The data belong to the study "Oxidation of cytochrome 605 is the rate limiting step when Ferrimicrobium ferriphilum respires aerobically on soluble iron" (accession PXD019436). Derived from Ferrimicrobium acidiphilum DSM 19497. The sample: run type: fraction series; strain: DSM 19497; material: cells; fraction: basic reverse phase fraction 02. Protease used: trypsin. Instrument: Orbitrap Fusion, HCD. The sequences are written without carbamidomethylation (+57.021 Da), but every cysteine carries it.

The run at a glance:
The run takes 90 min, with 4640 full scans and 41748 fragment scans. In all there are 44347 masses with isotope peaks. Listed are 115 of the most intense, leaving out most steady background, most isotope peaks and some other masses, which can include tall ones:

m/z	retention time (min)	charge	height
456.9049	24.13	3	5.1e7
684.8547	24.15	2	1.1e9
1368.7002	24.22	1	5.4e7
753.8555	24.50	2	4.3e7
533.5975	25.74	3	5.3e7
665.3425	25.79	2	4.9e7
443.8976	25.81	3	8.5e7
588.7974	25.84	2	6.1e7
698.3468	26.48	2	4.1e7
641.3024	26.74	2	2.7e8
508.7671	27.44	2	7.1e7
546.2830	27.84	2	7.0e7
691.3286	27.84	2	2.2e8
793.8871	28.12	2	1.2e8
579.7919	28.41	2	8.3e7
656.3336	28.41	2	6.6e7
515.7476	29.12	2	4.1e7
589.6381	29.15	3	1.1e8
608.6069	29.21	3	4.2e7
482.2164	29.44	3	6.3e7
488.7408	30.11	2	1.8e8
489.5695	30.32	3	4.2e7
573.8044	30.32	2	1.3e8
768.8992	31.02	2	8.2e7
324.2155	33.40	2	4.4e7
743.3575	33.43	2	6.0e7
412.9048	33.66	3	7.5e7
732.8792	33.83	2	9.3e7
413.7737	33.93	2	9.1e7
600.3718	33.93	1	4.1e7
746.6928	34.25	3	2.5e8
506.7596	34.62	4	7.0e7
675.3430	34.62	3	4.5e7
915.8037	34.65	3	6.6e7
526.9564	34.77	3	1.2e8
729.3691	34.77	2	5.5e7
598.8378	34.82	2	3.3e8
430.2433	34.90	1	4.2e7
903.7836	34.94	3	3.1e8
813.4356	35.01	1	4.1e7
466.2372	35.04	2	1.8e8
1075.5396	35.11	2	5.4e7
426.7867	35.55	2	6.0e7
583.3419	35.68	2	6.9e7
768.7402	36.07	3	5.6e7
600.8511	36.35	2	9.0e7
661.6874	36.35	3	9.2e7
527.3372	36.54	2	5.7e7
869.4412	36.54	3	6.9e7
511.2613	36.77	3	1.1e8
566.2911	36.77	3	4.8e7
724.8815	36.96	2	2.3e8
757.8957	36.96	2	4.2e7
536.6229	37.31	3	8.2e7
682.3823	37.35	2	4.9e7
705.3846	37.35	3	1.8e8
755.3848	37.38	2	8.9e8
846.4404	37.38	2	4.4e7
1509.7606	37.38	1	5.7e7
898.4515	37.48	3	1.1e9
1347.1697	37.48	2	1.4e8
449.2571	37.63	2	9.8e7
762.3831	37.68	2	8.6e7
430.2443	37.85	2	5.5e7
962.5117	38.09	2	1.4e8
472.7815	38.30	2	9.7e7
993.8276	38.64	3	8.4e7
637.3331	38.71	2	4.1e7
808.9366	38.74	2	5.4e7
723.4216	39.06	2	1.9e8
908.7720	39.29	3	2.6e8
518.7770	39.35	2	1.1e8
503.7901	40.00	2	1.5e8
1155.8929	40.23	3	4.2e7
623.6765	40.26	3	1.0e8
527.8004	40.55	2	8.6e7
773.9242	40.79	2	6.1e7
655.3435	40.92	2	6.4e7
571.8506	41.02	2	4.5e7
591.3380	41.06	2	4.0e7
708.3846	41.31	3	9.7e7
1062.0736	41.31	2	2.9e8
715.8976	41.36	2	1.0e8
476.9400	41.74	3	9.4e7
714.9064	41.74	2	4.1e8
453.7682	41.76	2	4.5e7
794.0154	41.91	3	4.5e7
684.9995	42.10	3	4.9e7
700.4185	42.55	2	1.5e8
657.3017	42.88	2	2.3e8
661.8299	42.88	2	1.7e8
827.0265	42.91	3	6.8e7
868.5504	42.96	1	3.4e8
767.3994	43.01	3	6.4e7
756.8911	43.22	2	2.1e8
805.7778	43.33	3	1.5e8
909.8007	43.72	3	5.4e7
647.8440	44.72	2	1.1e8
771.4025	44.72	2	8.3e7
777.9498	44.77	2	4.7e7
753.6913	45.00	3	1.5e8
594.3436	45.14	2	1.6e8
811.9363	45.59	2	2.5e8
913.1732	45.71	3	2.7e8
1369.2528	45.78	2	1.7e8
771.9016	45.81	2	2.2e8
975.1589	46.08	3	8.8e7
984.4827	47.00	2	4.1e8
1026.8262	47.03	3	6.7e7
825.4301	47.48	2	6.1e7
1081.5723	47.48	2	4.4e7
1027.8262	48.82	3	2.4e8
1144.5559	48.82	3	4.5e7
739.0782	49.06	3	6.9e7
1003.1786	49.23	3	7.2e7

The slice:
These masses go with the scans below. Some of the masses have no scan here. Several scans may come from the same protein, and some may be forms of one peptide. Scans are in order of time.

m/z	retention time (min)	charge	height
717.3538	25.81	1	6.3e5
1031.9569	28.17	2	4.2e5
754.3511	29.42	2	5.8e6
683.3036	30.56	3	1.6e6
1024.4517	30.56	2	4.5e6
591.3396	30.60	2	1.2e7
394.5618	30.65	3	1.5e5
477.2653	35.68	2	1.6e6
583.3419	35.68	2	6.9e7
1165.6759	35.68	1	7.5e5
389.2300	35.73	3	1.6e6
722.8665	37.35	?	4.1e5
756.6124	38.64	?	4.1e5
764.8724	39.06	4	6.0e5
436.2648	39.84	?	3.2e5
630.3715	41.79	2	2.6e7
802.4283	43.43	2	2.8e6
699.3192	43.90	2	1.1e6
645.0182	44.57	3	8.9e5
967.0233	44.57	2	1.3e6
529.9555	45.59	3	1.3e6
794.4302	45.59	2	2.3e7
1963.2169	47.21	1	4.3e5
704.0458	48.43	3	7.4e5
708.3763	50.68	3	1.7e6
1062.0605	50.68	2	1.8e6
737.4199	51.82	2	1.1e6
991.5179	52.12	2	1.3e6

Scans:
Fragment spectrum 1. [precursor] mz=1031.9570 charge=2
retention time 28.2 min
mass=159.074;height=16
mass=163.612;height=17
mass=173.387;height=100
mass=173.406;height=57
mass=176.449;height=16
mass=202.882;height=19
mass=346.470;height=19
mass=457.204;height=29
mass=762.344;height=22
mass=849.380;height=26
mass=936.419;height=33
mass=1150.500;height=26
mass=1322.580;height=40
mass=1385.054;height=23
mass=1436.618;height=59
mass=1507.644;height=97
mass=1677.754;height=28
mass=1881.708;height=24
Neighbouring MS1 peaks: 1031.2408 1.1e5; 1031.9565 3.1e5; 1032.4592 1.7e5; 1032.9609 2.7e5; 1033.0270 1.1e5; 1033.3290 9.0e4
Best match: AAGGEAVANGDDVSSW(+15.99)EGAQR 0.35; alternatively something unlisted 0.65
From: Putative short-chain type dehydrogenase/reductase (FEAC_14920, A0A0D8FTW6), if the peptide is right
Ion assignments: 1507.644 -> y14, 1436.618 -> y13, 1322.580 -> y12, 936.419 -> y8, 457.204 -> b6, 1677.754 -> y16, 849.380 -> y7, 1150.500 -> y10, 762.344 -> y6

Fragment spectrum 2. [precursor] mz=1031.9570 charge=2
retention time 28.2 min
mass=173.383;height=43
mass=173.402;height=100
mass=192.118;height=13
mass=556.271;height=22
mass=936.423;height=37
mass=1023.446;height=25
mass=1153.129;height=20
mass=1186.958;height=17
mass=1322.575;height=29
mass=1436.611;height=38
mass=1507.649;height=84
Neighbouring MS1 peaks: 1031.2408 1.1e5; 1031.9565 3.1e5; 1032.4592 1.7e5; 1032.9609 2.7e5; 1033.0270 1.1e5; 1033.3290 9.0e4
Best match: AAGGEAVANGDDVSSW(+15.99)EGAQR 0.35; alternatively something unlisted 0.65
From: Putative short-chain type dehydrogenase/reductase (FEAC_14920, A0A0D8FTW6), if the peptide is right
Ion assignments: 1507.649 -> y14, 1436.611 -> y13, 936.423 -> y8, 1322.575 -> y12, 1023.446 -> p-NH3++, 556.271 -> b7

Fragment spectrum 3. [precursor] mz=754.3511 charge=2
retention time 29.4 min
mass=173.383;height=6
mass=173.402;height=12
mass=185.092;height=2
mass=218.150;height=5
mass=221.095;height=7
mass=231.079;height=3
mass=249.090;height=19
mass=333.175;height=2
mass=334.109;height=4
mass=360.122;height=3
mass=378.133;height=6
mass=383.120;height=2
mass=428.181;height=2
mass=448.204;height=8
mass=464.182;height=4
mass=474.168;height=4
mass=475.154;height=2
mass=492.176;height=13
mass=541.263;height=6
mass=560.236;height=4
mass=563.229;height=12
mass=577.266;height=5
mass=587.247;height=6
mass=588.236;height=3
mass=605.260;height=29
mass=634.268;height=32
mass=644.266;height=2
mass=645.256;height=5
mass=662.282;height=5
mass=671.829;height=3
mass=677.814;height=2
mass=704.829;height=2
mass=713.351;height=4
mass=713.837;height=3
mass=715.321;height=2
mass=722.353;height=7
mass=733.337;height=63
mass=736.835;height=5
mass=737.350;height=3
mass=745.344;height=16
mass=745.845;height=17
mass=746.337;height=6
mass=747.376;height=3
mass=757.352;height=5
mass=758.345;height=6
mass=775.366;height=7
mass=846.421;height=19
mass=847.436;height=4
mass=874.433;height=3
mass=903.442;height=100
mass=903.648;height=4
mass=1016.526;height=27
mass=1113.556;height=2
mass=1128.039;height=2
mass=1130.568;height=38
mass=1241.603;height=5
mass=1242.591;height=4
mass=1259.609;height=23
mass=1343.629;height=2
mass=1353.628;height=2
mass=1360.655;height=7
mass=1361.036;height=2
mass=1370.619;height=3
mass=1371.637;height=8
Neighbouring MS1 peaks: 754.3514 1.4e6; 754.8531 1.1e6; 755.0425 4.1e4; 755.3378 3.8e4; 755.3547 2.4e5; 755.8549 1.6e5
Best match: M(+15.99)TENLGIVADDDAK 0.99
From: Putative short-chain type dehydrogenase/reductase (FEAC_14920, A0A0D8FTW6)
Ion assignments: 903.442 -> y9, 733.337 -> y7, 1130.568 -> y11, 634.268 -> y6, 605.260 -> b5, 1016.526 -> y10, 1259.609 -> y12, 249.090 -> b2, 846.421 -> y8, 745.845 -> p-NH3++, 745.344 -> p-H2O++, 492.176 -> b4, 563.229 -> y5, 448.204 -> y4, 722.353 -> p-CH4SO++, 1360.655 -> y13, 221.095 -> a2, 775.366 -> b7, 378.133 -> b3, 758.345 -> b7-NH3, 541.263 -> b5-CH4SO, 587.247 -> b5-H2O, 662.282 -> b6, 645.256 -> b6-NH3, 757.352 -> b7-H2O, 577.266 -> a5, 218.150 -> y2, 1241.603 -> y12-H2O, 474.168 -> b4-H2O, 464.182 -> a4, 1242.591 -> y12-NH3, 360.122 -> b3-H2O, 231.079 -> b2-H2O, 671.829 -> y13-H2O++, 874.433 -> b8, 588.236 -> b5-NH3, 333.175 -> y3, 428.181 -> b4-CH4SO, 475.154 -> b4-NH3, 644.266 -> b6-H2O, 715.321 -> y7-H2O, 1343.629 -> y13-NH3, 185.092 -> b2-CH4SO

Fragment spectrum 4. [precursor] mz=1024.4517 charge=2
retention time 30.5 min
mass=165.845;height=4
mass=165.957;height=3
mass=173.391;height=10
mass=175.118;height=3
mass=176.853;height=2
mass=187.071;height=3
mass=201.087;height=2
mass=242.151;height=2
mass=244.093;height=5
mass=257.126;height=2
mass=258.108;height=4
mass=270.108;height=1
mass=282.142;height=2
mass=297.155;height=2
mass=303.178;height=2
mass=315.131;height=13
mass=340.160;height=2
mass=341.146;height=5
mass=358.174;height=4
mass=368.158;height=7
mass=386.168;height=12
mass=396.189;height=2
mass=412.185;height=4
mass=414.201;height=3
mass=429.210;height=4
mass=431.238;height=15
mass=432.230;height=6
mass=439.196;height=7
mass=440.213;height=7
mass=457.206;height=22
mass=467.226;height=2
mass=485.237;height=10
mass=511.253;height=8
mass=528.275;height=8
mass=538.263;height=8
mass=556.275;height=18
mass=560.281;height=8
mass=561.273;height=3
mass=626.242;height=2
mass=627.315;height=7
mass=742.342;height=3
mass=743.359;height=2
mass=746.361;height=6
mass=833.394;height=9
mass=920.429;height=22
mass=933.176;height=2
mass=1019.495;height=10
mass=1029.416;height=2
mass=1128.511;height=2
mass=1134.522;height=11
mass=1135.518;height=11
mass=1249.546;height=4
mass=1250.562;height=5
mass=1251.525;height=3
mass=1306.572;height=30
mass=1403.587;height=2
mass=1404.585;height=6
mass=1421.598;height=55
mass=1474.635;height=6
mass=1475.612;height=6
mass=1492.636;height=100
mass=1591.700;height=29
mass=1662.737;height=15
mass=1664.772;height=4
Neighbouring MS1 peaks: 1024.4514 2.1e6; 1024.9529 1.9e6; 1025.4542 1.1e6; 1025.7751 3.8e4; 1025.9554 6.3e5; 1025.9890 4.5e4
Best match: AAGGEAVAN(+0.98)GDDVSSWEGAQR 0.99
From: Putative short-chain type dehydrogenase/reductase (FEAC_14920, A0A0D8FTW6)
Ion assignments: 1492.636 -> y14, 1421.598 -> y13, 1306.572 -> y12, 1591.700 -> y15, 457.206 -> b6, 920.429 -> y8, 556.275 -> b7, 1662.737 -> y16, 431.238 -> y4, 315.131 -> internal AGGE, 386.168 -> b5, 1135.518 -> y10 isotope, 1134.522 -> y10, 1019.495 -> y9, 833.394 -> y7, 560.281 -> y5, 538.263 -> b7-H2O, 368.158 -> b5-H2O, 627.315 -> b8, 439.196 -> b6-H2O, 1404.585 -> y13-NH3, 1475.612 -> y14-NH3, 1474.635 -> y14-H2O, 746.361 -> y6, 244.093 -> internal GGE, 258.108 -> internal GEA, 358.174 -> a5, 1249.546 -> y11, 429.210 -> a6, 175.118 -> y1, 187.071 -> internal GE, 742.342 -> b9, 1029.416 -> b12, 1403.587 -> y13-H2O, 303.178 -> y2, 257.126 -> b4, 201.087 -> internal EA, 242.151 -> internal AVA

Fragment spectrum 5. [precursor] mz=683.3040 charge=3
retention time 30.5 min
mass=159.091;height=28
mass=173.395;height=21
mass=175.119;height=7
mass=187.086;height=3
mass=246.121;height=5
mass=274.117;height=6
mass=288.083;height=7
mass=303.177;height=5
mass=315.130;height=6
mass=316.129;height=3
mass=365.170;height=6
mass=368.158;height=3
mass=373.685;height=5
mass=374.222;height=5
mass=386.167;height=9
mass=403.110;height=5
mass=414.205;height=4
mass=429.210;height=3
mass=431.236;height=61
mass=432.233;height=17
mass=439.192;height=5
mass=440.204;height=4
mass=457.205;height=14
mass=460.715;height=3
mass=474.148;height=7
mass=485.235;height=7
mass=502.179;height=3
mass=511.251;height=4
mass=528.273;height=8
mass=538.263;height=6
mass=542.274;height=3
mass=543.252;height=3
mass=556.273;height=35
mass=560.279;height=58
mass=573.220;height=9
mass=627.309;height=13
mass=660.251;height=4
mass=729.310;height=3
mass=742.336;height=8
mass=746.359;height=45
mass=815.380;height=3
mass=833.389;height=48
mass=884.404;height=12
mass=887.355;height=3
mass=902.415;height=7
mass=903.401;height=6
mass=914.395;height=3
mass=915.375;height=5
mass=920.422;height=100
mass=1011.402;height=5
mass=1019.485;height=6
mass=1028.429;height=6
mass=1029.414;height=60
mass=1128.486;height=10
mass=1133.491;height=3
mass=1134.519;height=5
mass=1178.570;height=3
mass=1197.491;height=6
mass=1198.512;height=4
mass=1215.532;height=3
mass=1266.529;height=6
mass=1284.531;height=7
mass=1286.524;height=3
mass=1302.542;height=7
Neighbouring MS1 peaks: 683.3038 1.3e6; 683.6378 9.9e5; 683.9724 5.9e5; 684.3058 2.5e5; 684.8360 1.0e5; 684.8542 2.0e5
Same neutral mass as scan 4, at another charge and at about the same time. Shared peaks include scan 4's y2, y4, y5, y6, y7, y8, y9 and y10.
Best match: AAGGEAVAN(+0.98)GDDVSSWEGAQR 0.99
From: Putative short-chain type dehydrogenase/reductase (FEAC_14920, A0A0D8FTW6)
Ion assignments: 920.422 -> y8, 431.236 -> y4, 1029.414 -> b12, 560.279 -> y5, 833.389 -> y7, 746.359 -> y6, 556.273 -> b7, 159.091 -> immonium W, 457.205 -> b6, 627.309 -> b8, 1128.486 -> b13, 386.167 -> b5, 742.336 -> b9, 1302.542 -> b15, 288.083 -> internal N(+0.98)GD, 902.415 -> y8-H2O, 1284.531 -> b15-H2O, 175.119 -> y1, 315.130 -> internal AGGE, 274.117 -> internal SW, 538.263 -> b7-H2O, 365.170 -> y6-NH3++, 903.401 -> y8-NH3, 1019.485 -> y9, 1134.519 -> y10, 1011.402 -> b12-H2O, 403.110 -> internal N(+0.98)GDD, 246.121 -> internal SW-CO, 373.685 -> y6++, 439.192 -> b6-H2O, 303.177 -> y2, 414.205 -> y4-NH3, 460.715 -> y8++, 815.380 -> y7-H2O, 368.158 -> b5-H2O, 316.129 -> internal WE, 429.210 -> a6, 543.252 -> y5-NH3

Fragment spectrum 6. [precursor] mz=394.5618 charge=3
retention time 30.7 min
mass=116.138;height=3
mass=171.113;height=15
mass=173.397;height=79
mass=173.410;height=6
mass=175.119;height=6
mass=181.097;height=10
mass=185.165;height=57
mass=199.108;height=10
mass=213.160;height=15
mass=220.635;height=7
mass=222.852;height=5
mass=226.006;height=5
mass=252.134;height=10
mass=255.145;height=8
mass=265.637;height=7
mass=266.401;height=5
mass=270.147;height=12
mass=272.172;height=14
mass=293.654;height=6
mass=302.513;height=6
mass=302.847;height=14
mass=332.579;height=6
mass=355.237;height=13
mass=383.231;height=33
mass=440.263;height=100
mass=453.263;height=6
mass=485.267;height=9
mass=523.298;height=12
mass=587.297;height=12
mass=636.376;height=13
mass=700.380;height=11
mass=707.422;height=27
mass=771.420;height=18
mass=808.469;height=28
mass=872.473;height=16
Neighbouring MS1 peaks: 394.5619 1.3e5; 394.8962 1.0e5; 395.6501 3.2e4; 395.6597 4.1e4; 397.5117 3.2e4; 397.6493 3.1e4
Best match: VIPTALM(+15.99)PAPR 0.99
From: Putative dihydroneopterin aldolase (folB, A0A0D8FUL9)
Ion assignments: 440.263 -> y4, 185.165 -> a2, 383.231 -> internal IPTA, 808.469 -> y8-CH4SO, 707.422 -> y7-CH4SO, 771.420 -> y7, 872.473 -> y8, 213.160 -> b2, 171.113 -> internal PT-CO, 272.172 -> y2, 270.147 -> internal PTA, 587.297 -> y5, 523.298 -> y5-CH4SO, 700.380 -> y6, 252.134 -> internal PTA-H2O, 181.097 -> internal PT-H2O, 199.108 -> internal PT, 485.267 -> y9++, 255.145 -> y2-NH3, 220.635 -> y4++, 453.263 -> y9-CH4SO++, 175.119 -> y1

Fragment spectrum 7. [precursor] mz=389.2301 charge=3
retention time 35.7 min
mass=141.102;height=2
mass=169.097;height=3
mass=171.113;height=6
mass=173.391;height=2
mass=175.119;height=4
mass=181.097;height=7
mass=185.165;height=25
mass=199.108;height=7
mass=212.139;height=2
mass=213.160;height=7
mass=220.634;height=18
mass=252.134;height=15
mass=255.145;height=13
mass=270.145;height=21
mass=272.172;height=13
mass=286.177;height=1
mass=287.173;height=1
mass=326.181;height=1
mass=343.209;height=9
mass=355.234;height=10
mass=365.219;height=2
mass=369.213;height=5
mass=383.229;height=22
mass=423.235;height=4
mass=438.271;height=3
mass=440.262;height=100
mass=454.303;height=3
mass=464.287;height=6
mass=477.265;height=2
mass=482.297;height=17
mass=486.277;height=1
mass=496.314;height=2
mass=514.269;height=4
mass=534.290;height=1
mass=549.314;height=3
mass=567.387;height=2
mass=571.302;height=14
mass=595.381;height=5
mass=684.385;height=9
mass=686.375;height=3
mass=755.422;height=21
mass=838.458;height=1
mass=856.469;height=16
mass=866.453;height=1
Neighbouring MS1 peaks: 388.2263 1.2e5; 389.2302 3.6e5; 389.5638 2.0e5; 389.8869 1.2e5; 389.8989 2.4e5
Compared with scan 6, this peptide measures about 16.00 Da lighter. The peaks in common include scan 6's b2, y1, y2, y4 and y4++. Shifted by that mass, divided by the ion's charge: that scan's y5 to 571.302, y6 to 684.385, y7 to 755.422, y8 to 856.469, y9++ to 477.265.
Best match: VIPTALMPAPR 0.99
From: Putative dihydroneopterin aldolase (folB, A0A0D8FUL9)
Ion assignments: 440.262 -> y4, 185.165 -> a2, 383.229 -> p-H2O+++, 270.145 -> internal PTA, 755.422 -> y7, 220.634 -> y4++, 482.297 -> b5, 856.469 -> y8, 252.134 -> internal PTA-H2O, 571.302 -> y5, 255.145 -> y2-NH3, 272.172 -> y2, 343.209 -> y3, 684.385 -> y6, 181.097 -> internal PT-H2O, 213.160 -> b2, 199.108 -> internal PT, 171.113 -> internal PT-CO, 464.287 -> b5-H2O, 595.381 -> b6, 175.119 -> y1, 514.269 -> internal PTALM, 423.235 -> y4-NH3, 169.097 -> internal PA, 454.303 -> a5, 141.102 -> internal PA-CO, 477.265 -> y9++, 567.387 -> a6, 286.177 -> internal TAL, 326.181 -> y3-NH3, 838.458 -> y8-H2O

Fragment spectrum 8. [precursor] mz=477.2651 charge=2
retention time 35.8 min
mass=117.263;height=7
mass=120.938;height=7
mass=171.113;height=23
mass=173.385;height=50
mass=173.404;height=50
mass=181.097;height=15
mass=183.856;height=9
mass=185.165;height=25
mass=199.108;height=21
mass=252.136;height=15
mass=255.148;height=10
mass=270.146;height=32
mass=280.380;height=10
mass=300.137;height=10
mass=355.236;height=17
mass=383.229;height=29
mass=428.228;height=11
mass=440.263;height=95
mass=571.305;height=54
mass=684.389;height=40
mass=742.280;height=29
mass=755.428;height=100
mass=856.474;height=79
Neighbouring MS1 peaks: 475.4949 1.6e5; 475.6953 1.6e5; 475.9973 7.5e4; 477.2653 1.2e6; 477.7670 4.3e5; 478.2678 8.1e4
Relative to scan 7, the neutral mass is about 212.15 Da lighter. Recurring here: that scan's y4, y5, y6, y7 and y8. Shifted by that mass: that scan's b5 to 270.146 (b3 here), b6 to 383.229 (b4 here).
Best match: PTALMPAPR 0.99
From: Putative dihydroneopterin aldolase (folB, A0A0D8FUL9)
Ion assignments: 755.428 -> y7, 440.263 -> y4, 856.474 -> y8, 571.305 -> y5, 684.389 -> y6, 270.146 -> b3, 383.229 -> b4, 171.113 -> a2, 199.108 -> b2, 355.236 -> a4, 181.097 -> b2-H2O, 252.136 -> b3-H2O, 255.148 -> y2-NH3, 300.137 -> internal MPA

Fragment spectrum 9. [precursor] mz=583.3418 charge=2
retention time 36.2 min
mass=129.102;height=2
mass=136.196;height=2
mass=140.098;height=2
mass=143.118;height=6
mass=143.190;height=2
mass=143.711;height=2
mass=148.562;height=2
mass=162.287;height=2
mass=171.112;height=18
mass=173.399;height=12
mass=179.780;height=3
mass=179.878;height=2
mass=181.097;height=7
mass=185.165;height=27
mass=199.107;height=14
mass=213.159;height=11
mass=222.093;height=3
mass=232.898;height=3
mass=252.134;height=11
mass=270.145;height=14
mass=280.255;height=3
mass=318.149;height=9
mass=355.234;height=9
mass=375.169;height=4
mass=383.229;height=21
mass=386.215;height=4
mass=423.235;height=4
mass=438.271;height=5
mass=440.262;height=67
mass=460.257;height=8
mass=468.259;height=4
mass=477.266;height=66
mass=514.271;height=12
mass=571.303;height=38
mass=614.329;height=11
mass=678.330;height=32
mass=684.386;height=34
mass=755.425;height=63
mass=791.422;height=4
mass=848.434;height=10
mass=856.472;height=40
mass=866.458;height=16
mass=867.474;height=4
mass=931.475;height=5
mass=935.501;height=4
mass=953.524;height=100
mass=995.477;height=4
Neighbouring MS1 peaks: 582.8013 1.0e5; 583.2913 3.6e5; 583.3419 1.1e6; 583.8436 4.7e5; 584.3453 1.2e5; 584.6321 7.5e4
Same neutral mass as scan 7, in a different charge state. Shared peaks include that scan's b2, y4, y5, y6, y7, y8 and y9++.
Best match: VIPTALMPAPR 0.99
From: Putative dihydroneopterin aldolase (folB, A0A0D8FUL9)
Ion assignments: 953.524 -> y9, 440.262 -> y4, 477.266 -> y9++, 755.425 -> y7, 856.472 -> y8, 571.303 -> y5, 684.386 -> y6, 185.165 -> a2, 383.229 -> internal IPTA, 171.112 -> internal PT-CO, 270.145 -> internal PTA, 199.107 -> internal PT, 514.271 -> internal PTALM, 213.159 -> b2, 252.134 -> internal PTA-H2O, 181.097 -> internal PT-H2O, 423.235 -> y4-NH3, 468.259 -> y9-H2O++

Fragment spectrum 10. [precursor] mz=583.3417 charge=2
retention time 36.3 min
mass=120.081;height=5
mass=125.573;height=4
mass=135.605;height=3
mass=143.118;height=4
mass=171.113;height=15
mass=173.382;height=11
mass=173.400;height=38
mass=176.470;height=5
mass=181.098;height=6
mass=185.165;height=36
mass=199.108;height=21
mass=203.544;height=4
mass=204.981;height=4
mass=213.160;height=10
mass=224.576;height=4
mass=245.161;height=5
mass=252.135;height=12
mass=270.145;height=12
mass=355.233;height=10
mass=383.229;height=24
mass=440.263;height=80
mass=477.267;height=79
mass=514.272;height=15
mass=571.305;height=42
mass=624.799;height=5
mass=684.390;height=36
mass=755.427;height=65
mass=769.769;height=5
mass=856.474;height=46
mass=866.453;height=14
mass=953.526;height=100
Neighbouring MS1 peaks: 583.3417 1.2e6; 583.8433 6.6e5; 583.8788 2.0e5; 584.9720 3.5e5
The same precursor as scan 9 and at about the same time. Recurring here: that scan's b2, y4, y5, y6, y7, y8, y9 and y9++.
Best match: VIPTALMPAPR 0.99
From: Putative dihydroneopterin aldolase (folB, A0A0D8FUL9)
Ion assignments: 953.526 -> y9, 440.263 -> y4, 477.267 -> y9++, 755.427 -> y7, 856.474 -> y8, 571.305 -> y5, 185.165 -> a2, 684.390 -> y6, 383.229 -> internal IPTA, 199.108 -> internal PT, 514.272 -> internal PTALM, 171.113 -> internal PT-CO, 252.135 -> internal PTA-H2O, 270.145 -> internal PTA, 213.160 -> b2, 181.098 -> internal PT-H2O

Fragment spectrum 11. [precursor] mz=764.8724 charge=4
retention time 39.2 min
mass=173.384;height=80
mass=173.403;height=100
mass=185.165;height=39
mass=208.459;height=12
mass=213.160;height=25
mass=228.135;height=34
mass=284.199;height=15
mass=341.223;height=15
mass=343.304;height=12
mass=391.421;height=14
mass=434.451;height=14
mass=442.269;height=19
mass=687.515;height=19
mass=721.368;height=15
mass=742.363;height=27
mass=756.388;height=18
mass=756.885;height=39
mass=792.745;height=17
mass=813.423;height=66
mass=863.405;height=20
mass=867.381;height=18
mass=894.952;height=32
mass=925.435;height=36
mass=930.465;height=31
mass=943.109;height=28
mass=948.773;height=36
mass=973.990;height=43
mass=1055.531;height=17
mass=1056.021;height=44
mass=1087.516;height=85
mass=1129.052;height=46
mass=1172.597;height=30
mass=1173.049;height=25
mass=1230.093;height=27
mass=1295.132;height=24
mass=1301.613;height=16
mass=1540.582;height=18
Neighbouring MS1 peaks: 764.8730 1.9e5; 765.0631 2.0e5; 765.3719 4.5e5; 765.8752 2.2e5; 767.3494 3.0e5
Best match: VLAGQEDSFYSAYLAARPHLSQYPGCR 0.99
From: Antibiotic biosynthesis monooxygenase (FEAC_25900, A0A0D8FQZ0)
Ion assignments: 813.423 -> y14++, 1129.052 -> y19++, 973.990 -> y17++, 756.885 -> y13++, 185.165 -> a2, 948.773 -> y25+++, 894.952 -> y15++, 930.465 -> y16++, 1230.093 -> y21++, 213.160 -> b2, 863.405 -> y22+++, 867.381 -> y7, 1055.531 -> y18++, 341.223 -> b4, 721.368 -> y12++, 284.199 -> b3

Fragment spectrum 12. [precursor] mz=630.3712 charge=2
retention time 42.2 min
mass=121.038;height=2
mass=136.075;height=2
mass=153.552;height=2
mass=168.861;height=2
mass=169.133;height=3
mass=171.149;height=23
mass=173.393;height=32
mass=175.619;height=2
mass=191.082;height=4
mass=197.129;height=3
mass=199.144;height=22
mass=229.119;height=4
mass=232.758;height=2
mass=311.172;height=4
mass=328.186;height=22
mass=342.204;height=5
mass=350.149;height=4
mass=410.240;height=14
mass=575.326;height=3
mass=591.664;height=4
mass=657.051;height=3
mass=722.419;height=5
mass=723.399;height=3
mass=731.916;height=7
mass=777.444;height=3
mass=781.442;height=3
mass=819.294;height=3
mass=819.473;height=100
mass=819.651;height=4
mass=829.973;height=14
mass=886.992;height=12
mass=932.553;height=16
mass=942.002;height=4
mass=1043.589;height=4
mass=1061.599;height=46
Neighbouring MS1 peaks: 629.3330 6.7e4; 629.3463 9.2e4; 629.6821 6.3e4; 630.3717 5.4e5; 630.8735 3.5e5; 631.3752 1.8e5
Best match: VVELPSTFVLR 0.90
From: Antibiotic biosynthesis monooxygenase (FEAC_25900, A0A0D8FQZ0)
Ion assignments: 819.473 -> y7, 1061.599 -> y9, 171.149 -> a2, 328.186 -> b3, 199.144 -> b2, 932.553 -> y8, 410.240 -> y7++, 722.419 -> y6, 342.204 -> internal VEL, 229.119 -> internal VE, 1043.589 -> y9-H2O

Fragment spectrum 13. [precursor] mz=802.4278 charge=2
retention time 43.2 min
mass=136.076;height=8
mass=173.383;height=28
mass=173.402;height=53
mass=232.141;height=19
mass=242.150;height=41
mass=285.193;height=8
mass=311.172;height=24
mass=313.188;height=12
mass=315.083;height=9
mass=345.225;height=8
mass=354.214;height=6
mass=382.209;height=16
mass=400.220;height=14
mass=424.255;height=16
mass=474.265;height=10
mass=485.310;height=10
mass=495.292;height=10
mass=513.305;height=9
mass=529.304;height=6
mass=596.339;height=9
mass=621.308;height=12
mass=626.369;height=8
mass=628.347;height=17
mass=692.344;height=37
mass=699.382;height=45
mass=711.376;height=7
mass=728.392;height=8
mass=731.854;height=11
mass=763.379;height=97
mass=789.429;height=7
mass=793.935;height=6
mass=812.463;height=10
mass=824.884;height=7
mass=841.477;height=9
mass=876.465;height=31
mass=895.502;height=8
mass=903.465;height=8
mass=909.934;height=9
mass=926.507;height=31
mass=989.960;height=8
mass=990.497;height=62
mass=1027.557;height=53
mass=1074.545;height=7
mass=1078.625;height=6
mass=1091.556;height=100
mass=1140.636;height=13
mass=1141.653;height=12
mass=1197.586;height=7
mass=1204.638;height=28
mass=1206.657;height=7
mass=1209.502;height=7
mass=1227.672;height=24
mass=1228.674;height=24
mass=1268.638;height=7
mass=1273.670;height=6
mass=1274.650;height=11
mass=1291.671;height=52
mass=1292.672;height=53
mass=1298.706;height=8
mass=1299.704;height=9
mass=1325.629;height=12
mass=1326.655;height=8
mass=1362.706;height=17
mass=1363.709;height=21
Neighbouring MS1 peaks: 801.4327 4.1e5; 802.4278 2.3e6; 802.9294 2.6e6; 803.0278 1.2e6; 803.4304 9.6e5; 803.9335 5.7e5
Best match: AGIASLTNIAAM(+15.99)ELGR 0.99
From: Putative short-chain type dehydrogenase/reductase (FEAC_14920, A0A0D8FTW6)
Ion assignments: 1091.556 -> y10, 763.379 -> y7, 990.497 -> y9, 1292.672 -> y12 isotope, 1027.557 -> y10-CH4SO, 1291.671 -> y12, 699.382 -> y7-CH4SO, 242.150 -> b3, 692.344 -> y6, 876.465 -> y8, 926.507 -> y9-CH4SO, 1204.638 -> y11, 1228.674 -> y12-CH4SO isotope, 1227.672 -> y12-CH4SO, 1363.709 -> y13 isotope, 232.141 -> y2, 1362.706 -> y13, 628.347 -> y6-CH4SO, 382.209 -> b5-H2O, 400.220 -> b5, 1140.636 -> y11-CH4SO, 313.188 -> b4, 621.308 -> y5, 1274.650 -> y12-NH3, 495.292 -> b6-H2O, 485.310 -> a6, 812.463 -> y8-CH4SO, 474.265 -> y4, 1299.704 -> y13-CH4SO isotope, 596.339 -> b7-H2O, 513.305 -> b6, 841.477 -> b9, 285.193 -> a4, 345.225 -> y3, 728.392 -> b8, 1298.706 -> y13-CH4SO, 1273.670 -> y12-H2O

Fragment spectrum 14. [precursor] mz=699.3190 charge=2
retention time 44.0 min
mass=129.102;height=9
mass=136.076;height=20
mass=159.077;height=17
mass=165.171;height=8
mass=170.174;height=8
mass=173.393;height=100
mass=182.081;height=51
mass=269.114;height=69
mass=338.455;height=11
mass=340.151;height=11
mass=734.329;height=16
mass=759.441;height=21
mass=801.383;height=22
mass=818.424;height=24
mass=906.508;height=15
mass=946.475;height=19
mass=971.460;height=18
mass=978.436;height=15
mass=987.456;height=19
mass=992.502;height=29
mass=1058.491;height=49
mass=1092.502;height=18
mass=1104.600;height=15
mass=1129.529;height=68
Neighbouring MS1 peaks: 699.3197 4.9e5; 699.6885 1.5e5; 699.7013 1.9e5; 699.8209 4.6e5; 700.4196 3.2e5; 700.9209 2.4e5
Best match: GTFNMIHWAASY 0.99
From: Putative short-chain type dehydrogenase/reductase (FEAC_14920, A0A0D8FTW6)
Ion assignments: 269.114 -> y2, 1129.529 -> b10, 182.081 -> y1, 1058.491 -> b9, 801.383 -> b7, 136.076 -> immonium Y, 987.456 -> b8, 1092.502 -> y9, 159.077 -> b2, 734.329 -> y6, 340.151 -> y3

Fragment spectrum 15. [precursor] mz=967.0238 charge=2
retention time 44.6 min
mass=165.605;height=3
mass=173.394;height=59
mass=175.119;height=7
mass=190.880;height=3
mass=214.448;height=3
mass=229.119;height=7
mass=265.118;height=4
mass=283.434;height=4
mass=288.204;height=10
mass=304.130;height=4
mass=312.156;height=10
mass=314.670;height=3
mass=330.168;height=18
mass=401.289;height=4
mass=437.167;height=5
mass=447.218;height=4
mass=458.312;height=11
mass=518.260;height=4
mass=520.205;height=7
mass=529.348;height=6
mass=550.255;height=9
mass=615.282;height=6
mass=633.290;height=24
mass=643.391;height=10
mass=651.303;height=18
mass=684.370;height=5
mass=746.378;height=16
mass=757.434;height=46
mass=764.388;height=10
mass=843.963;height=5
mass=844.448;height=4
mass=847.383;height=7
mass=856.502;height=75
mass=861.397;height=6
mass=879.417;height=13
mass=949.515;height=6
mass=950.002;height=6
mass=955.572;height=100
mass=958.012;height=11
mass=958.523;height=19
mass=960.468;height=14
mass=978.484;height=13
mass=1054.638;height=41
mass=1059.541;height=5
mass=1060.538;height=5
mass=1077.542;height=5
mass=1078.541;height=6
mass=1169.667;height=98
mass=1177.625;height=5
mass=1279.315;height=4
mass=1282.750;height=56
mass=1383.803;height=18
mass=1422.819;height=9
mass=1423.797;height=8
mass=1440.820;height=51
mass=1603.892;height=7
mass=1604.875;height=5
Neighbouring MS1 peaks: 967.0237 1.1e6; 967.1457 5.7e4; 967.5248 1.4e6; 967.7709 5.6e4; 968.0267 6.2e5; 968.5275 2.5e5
Best match: IDTYGTLDVVVNNAGILR 0.99
From: Putative short-chain type dehydrogenase/reductase (FEAC_14920, A0A0D8FTW6)
Ion assignments: 955.572 -> y9, 1169.667 -> y11, 856.502 -> y8, 1282.750 -> y12, 1440.820 -> y14, 757.434 -> y7, 1054.638 -> y10, 633.290 -> b6-H2O, 958.523 -> p-NH3++, 651.303 -> b6, 1383.803 -> y13, 330.168 -> b3, 746.378 -> b7-H2O, 960.468 -> b9-H2O, 978.484 -> b9, 879.417 -> b8, 458.312 -> y4, 958.012 -> p-H2O++, 643.391 -> y6, 312.156 -> b3-H2O, 764.388 -> b7, 288.204 -> y2, 550.255 -> b5, 1422.819 -> y14-H2O, 1423.797 -> y14-NH3, 175.119 -> y1, 229.119 -> b2, 1603.892 -> y15, 1078.541 -> b10 isotope, 529.348 -> y5, 861.397 -> b8-H2O, 1060.538 -> b10-H2O isotope, 1077.542 -> b10, 437.167 -> internal DTYG, 843.963 -> y16-H2O++, 1059.541 -> b10-H2O, 401.289 -> y3, 844.448 -> y16-NH3++, 265.118 -> internal TY

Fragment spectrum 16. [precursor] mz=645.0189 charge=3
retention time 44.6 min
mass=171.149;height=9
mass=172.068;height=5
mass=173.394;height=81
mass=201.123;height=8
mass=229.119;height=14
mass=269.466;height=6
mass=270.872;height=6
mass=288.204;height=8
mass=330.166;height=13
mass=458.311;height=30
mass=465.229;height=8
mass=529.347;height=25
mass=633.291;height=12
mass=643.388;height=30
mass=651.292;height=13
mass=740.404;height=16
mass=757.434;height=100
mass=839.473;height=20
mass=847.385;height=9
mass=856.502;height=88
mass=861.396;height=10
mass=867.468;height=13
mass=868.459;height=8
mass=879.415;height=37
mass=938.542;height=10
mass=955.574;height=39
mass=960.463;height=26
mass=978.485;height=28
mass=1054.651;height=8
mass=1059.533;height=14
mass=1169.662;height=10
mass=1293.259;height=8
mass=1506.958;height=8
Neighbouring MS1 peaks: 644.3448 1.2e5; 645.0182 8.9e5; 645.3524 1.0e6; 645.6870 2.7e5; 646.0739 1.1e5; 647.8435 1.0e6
Same neutral mass as scan 15, in a different charge state and at about the same time. Shared peaks include scan 15's y4, y5, y6, y7, y8, y9, y10 and y11.
Best match: IDTYGTLDVVVNNAGILR 0.99
From: Putative short-chain type dehydrogenase/reductase (FEAC_14920, A0A0D8FTW6)
Ion assignments: 757.434 -> y7, 856.502 -> y8, 955.574 -> y9, 879.415 -> b8, 643.388 -> y6, 458.311 -> y4, 978.485 -> b9, 960.463 -> b9-H2O, 529.347 -> y5, 839.473 -> y8-NH3, 740.404 -> y7-NH3, 229.119 -> b2, 1059.533 -> b10-H2O, 330.166 -> b3, 651.292 -> b6, 633.291 -> b6-H2O, 938.542 -> y9-NH3, 861.396 -> b8-H2O, 1169.662 -> y11, 1054.651 -> y10, 201.123 -> a2, 288.204 -> y2

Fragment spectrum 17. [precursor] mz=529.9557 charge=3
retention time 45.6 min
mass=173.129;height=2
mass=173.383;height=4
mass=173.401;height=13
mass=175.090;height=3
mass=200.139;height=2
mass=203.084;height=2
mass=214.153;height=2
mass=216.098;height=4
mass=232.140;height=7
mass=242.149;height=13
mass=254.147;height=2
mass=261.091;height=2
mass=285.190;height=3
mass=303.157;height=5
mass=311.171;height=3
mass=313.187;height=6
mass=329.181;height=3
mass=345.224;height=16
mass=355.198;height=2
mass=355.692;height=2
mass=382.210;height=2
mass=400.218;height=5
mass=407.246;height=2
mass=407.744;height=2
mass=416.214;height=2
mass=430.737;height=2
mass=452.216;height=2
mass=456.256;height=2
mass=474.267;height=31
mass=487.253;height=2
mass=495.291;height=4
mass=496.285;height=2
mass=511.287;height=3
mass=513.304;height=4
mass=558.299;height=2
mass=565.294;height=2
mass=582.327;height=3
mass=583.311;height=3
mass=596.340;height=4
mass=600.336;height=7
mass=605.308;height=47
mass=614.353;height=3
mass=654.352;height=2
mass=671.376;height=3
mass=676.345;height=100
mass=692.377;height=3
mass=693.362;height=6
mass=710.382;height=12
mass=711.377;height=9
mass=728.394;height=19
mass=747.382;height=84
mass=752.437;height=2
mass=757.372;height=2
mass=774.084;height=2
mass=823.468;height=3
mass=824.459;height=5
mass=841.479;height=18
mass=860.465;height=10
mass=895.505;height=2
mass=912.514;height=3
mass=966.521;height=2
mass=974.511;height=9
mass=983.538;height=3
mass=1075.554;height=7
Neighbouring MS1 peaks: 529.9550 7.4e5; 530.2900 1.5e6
Against scan 13, this peptide measures about 16.00 Da lighter. The peaks in common include that scan's b4, b5, b6, b8, b9, y2, y3 and y4. Shifted by that mass: scan 13's y5 to 605.308, y6 to 676.345, y7 to 747.382, y8 to 860.465, y9 to 974.511.
Best match: AGIASLTNIAAMELGR 0.99
From: Putative short-chain type dehydrogenase/reductase (FEAC_14920, A0A0D8FTW6)
Ion assignments: 676.345 -> y6, 747.382 -> y7, 605.308 -> y5, 474.267 -> y4, 728.394 -> b8, 841.479 -> b9, 345.224 -> y3, 242.149 -> b3, 710.382 -> b8-H2O, 860.465 -> y8, 974.511 -> y9, 1075.554 -> y10, 232.140 -> y2, 313.187 -> b4, 303.157 -> y5++, 400.218 -> b5, 824.459 -> b9-NH3, 596.340 -> b7-H2O, 216.098 -> internal TN, 513.304 -> b6, 495.291 -> b6-H2O, 912.514 -> b10, 823.468 -> b9-H2O, 311.171 -> internal LTN-H2O, 614.353 -> b7, 175.090 -> internal AM-CO, 329.181 -> internal LTN, 285.190 -> a4, 966.521 -> b11-NH3, 261.091 -> internal ME, 203.084 -> internal AM, 456.256 -> y4-H2O, 214.153 -> a3, 416.214 -> internal SLTN, 382.210 -> b5-H2O, 430.737 -> y8++

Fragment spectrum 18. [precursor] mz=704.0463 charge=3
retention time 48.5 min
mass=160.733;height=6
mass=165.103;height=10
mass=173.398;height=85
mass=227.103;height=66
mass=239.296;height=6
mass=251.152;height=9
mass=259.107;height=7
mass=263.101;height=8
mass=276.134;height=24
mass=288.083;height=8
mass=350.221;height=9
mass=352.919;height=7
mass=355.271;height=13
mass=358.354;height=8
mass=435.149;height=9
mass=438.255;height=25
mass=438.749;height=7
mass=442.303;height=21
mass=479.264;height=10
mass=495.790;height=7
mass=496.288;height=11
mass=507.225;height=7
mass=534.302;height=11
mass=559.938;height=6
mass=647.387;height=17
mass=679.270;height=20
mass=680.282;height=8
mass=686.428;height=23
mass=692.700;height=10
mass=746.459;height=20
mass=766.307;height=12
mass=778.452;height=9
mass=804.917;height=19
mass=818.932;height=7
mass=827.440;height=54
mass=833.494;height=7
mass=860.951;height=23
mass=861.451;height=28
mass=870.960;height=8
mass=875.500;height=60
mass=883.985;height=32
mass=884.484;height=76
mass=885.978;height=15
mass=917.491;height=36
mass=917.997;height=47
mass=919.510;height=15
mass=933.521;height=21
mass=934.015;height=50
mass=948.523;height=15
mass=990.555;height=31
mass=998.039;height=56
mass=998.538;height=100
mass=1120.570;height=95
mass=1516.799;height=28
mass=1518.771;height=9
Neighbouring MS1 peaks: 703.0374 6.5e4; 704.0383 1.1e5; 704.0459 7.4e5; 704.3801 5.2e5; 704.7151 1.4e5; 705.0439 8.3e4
Best match: KLLSPFFDGDPSVIHLVEP 0.99
From: Antibiotic biosynthesis monooxygenase (FEAC_25900, A0A0D8FQZ0)
Ion assignments: 998.538 -> b18++ isotope, 1120.570 -> b10, 227.103 -> y2-H2O, 875.500 -> y8-H2O, 998.039 -> b18++, 827.440 -> b15++, 883.985 -> b16++, 990.555 -> y9, 1516.799 -> b14, 438.255 -> y8-H2O++, 686.428 -> b6, 442.303 -> b4, 933.521 -> b17++, 679.270 -> internal PFFDGD, 647.387 -> internal PSVIHL, 948.523 -> b8, 355.271 -> b3, 534.302 -> internal PSVIH, 479.264 -> internal HLVE, 435.149 -> internal FDGD, 251.152 -> internal IH, 350.221 -> internal VIH, 288.083 -> internal DGD, 507.225 -> internal PFFD, 833.494 -> b7, 818.932 -> b15-NH3++, 495.790 -> y9++

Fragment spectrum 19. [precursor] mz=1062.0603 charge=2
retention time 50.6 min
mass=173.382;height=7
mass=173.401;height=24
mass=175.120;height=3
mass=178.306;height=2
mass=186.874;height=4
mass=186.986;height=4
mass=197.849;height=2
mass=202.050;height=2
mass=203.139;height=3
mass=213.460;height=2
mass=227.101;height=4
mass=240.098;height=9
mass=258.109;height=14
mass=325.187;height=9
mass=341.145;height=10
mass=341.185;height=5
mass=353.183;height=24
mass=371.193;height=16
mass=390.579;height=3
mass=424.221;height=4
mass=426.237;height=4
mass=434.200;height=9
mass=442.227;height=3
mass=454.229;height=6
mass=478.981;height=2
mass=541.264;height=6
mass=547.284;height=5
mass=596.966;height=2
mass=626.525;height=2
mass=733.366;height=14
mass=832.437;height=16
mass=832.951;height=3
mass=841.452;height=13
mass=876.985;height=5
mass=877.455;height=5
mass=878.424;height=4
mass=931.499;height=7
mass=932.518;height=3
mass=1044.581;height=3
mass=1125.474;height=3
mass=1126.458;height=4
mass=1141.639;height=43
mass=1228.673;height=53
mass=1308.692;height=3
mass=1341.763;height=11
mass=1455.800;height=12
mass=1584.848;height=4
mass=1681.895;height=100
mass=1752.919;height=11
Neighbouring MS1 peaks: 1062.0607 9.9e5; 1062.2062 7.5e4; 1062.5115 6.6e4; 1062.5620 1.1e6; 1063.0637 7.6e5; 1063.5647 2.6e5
Best match: EQLAPENISPLVVWLGSDR 0.99
From: Putative short-chain type dehydrogenase/reductase (FEAC_14920, A0A0D8FTW6)
Ion assignments: 1681.895 -> y15, 1228.673 -> y11, 1141.639 -> y10, 353.183 -> b3-H2O, 832.437 -> y7, 371.193 -> b3, 733.366 -> y6, 258.109 -> b2, 841.452 -> y15++, 1455.800 -> y13, 1752.919 -> y16, 1341.763 -> y12, 341.145 -> internal PEN, 434.200 -> y4, 240.098 -> b2-H2O, 931.499 -> y8, 541.264 -> internal PENIS, 454.229 -> internal PENI, 547.284 -> y5, 877.455 -> b8-H2O, 1584.848 -> y14, 424.221 -> b4-H2O, 227.101 -> internal PE, 878.424 -> b8-NH3, 442.227 -> b4, 1044.581 -> y9, 175.120 -> y1

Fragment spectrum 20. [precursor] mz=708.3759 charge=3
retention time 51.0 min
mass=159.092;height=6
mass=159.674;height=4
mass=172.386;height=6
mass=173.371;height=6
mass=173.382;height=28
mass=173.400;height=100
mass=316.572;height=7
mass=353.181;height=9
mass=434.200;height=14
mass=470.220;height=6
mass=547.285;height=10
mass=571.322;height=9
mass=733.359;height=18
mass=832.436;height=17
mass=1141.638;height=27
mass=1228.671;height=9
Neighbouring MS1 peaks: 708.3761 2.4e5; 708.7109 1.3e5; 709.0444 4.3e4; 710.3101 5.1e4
Same neutral mass as scan 19, at another charge and at about the same time. The peaks in common include that scan's y4, y5, y6, y7, y10 and y11.
Best match: EQLAPENISPLVVWLGSDR 0.90
From: Putative short-chain type dehydrogenase/reductase (FEAC_14920, A0A0D8FTW6)
Ion assignments: 1141.638 -> y10, 733.359 -> y6, 832.436 -> y7, 434.200 -> y4, 547.285 -> y5, 571.322 -> y10++, 353.181 -> b3-H2O, 1228.671 -> y11, 159.092 -> immonium W

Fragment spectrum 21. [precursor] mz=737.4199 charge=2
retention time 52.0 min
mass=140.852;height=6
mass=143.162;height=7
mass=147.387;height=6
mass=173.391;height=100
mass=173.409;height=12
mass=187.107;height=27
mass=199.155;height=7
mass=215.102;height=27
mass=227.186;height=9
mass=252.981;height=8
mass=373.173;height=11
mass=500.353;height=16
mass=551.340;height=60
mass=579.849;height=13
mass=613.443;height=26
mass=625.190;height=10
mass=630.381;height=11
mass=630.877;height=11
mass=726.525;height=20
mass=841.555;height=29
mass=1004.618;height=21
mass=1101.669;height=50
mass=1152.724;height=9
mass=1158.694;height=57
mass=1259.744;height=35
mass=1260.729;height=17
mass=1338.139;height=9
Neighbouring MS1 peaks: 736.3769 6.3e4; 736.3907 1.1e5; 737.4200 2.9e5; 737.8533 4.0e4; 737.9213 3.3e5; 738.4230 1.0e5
Best match: DVTGPYDIIVLLR 0.99
From: AsnC family protein (FEAC_15840, A0A0D8FTP6)
Ion assignments: 551.340 -> y9++, 1158.694 -> y10, 1101.669 -> y9, 1259.744 -> y11, 841.555 -> y7, 215.102 -> b2, 187.107 -> a2, 613.443 -> y5, 1004.618 -> y8, 726.525 -> y6, 500.353 -> y4, 579.849 -> y10++, 630.877 -> y11++ isotope, 373.173 -> b4, 630.381 -> y11++

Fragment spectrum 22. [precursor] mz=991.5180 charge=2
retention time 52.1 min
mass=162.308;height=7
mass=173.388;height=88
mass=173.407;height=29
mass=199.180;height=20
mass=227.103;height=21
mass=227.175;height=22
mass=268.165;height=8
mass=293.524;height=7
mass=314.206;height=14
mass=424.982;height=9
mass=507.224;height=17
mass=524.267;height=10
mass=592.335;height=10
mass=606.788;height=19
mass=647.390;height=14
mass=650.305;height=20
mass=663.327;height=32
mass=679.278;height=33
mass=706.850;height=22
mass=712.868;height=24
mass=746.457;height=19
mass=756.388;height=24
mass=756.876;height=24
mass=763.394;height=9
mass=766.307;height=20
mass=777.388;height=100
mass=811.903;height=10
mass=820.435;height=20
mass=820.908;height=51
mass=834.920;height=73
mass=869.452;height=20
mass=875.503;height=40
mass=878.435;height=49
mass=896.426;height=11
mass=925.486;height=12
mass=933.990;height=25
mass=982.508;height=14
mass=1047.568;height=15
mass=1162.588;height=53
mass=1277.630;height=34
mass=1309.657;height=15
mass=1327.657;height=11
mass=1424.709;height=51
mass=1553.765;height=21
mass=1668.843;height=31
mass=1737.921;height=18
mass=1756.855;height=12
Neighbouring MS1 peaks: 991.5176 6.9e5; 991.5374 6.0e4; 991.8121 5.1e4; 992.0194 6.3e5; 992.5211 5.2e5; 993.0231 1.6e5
Compared with scan 18, this peptide measures about 128.10 Da lighter. Shifted by that mass, divided by the ion's charge: scan 18's b3 to 227.175 (b2 here), b4 to 314.206 (b3 here), b8 to 820.435 (b7 here), b15++ to 763.394 (b14++ here), b18++ to 933.990 (b17++ here).
Best match: LLSPFFDGDPSVIHLVEP 0.90
From: Antibiotic biosynthesis monooxygenase (FEAC_25900, A0A0D8FQZ0)
Ion assignments: 777.388 -> y14-H2O++, 834.920 -> y15++, 1162.588 -> y11, 1424.709 -> y13, 878.435 -> y16++, 875.503 -> y8-H2O, 1277.630 -> y12, 679.278 -> internal PFFDGD, 1668.843 -> y15, 933.990 -> b17++, 712.868 -> y13++, 227.175 -> b2, 1553.765 -> y14-H2O, 227.103 -> y2-H2O, 869.452 -> b16++, 199.180 -> a2, 820.435 -> b7, 1737.921 -> b16, 507.224 -> internal PFFD, 647.390 -> internal PSVIHL, 314.206 -> b3, 982.508 -> p-H2O++, 763.394 -> b14++

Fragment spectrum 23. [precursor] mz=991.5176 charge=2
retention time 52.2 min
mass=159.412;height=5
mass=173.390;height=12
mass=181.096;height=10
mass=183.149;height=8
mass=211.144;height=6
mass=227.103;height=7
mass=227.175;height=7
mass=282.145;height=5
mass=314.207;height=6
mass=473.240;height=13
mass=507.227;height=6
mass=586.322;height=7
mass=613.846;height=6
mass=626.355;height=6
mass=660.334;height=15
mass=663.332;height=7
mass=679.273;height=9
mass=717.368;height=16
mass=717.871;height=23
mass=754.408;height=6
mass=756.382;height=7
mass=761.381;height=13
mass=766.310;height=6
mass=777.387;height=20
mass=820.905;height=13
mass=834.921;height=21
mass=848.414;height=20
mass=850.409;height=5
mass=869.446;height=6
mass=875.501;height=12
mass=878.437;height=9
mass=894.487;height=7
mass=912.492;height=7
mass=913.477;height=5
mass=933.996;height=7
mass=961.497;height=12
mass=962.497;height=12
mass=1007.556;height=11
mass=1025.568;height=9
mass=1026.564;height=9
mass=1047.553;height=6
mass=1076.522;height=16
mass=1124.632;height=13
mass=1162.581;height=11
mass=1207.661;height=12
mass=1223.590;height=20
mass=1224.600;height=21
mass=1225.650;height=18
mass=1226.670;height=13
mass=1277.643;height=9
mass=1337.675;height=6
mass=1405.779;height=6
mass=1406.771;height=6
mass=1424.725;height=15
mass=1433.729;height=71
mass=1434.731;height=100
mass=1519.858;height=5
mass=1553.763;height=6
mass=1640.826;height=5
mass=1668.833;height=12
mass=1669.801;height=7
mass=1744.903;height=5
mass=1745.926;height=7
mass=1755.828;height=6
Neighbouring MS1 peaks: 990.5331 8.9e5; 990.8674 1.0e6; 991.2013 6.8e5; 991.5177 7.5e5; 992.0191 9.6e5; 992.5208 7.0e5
Same precursor as scan 22 and at about the same time. The peaks in common include that scan's b2, b3, b17++, y12, y13, y15, y15++ and y16++.
Best match: LLSPFFDGDPSVIHLVEP 0.90
From: Antibiotic biosynthesis monooxygenase (FEAC_25900, A0A0D8FQZ0)
Ion assignments: 834.921 -> y15++, 777.387 -> y14-H2O++, 1424.725 -> y13, 1668.833 -> y15, 875.501 -> y8-H2O, 1277.643 -> y12, 878.437 -> y16++, 933.996 -> b17++, 227.175 -> b2, 227.103 -> y2-H2O, 314.207 -> b3, 1755.828 -> y16, 1553.763 -> y14-H2O
Further peaks fit a co-eluting peptide: VGEGAVIGAGTIVTPTIPIFDLSTGEELGR (3+, m/z 990.53): 626.355 -> b7, 660.334 -> y6, 754.408 -> b9, 761.381 -> y7, 848.414 -> y8, 961.497 -> y9, 1025.568 -> b12, 1076.522 -> y10, 1124.632 -> b13, 1223.590 -> y11, 1433.729 -> y13

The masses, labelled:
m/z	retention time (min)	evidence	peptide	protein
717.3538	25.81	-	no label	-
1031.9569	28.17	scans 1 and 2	AAGGEAVANGDDVSSW(+15.99)EGAQR (only a guess)	Putative short-chain type dehydrogenase/reductase (A0A0D8FTW6), if the peptide is right
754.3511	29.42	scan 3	M(+15.99)TENLGIVADDDAK	Putative short-chain type dehydrogenase/reductase (A0A0D8FTW6)
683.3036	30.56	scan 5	AAGGEAVAN(+0.98)GDDVSSWEGAQR	Putative short-chain type dehydrogenase/reductase (A0A0D8FTW6)
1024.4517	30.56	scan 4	AAGGEAVAN(+0.98)GDDVSSWEGAQR	Putative short-chain type dehydrogenase/reductase (A0A0D8FTW6)
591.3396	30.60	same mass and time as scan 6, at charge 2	VIPTALM(+15.99)PAPR	folB
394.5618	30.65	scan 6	VIPTALM(+15.99)PAPR	folB
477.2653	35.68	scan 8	PTALMPAPR	folB
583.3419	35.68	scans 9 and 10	VIPTALMPAPR	folB
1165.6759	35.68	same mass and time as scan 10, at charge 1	VIPTALMPAPR	folB
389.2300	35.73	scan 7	VIPTALMPAPR	folB
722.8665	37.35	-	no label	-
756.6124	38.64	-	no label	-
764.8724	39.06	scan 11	VLAGQEDSFYSAYLAARPHLSQYPGCR	Antibiotic biosynthesis monooxygenase (A0A0D8FQZ0)
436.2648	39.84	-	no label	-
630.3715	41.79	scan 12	VVELPSTFVLR	Antibiotic biosynthesis monooxygenase (A0A0D8FQZ0)
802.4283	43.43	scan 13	AGIASLTNIAAM(+15.99)ELGR	Putative short-chain type dehydrogenase/reductase (A0A0D8FTW6)
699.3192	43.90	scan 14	GTFNMIHWAASY	Putative short-chain type dehydrogenase/reductase (A0A0D8FTW6)
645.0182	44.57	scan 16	IDTYGTLDVVVNNAGILR	Putative short-chain type dehydrogenase/reductase (A0A0D8FTW6)
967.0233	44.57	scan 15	IDTYGTLDVVVNNAGILR	Putative short-chain type dehydrogenase/reductase (A0A0D8FTW6)
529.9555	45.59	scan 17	AGIASLTNIAAMELGR	Putative short-chain type dehydrogenase/reductase (A0A0D8FTW6)
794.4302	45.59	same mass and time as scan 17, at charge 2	AGIASLTNIAAMELGR	Putative short-chain type dehydrogenase/reductase (A0A0D8FTW6)
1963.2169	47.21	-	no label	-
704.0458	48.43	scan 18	KLLSPFFDGDPSVIHLVEP	Antibiotic biosynthesis monooxygenase (A0A0D8FQZ0)
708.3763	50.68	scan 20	EQLAPENISPLVVWLGSDR	Putative short-chain type dehydrogenase/reductase (A0A0D8FTW6)
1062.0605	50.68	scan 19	EQLAPENISPLVVWLGSDR	Putative short-chain type dehydrogenase/reductase (A0A0D8FTW6)
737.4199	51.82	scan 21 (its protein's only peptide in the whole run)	DVTGPYDIIVLLR	AsnC family protein (A0A0D8FTP6) (rests on one peptide)
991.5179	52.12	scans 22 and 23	LLSPFFDGDPSVIHLVEP	Antibiotic biosynthesis monooxygenase (A0A0D8FQZ0)

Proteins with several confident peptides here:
- Scans 3, 4, 5, 13, 14, 15, 16, 17, 19 and 20: 6 peptides of Putative short-chain type dehydrogenase/reductase (FEAC_14920, A0A0D8FTW6). These scans cover residues 62-82, 88-105, 127-138, 176-191, 207-220 and 223-241 of its 304 residues. Scans 1 and 2 may belong here too.
- Scans 6, 7, 8, 9 and 10: 2 peptides of Putative dihydroneopterin aldolase (folB, A0A0D8FUL9). These scans cover residues 59-69 of its 129 residues.
- Scans 11, 12, 18, 22 and 23: 4 peptides of Antibiotic biosynthesis monooxygenase (FEAC_25900, A0A0D8FQZ0). These scans cover residues 10-36, 43-53 and 77-95 of its 95 residues.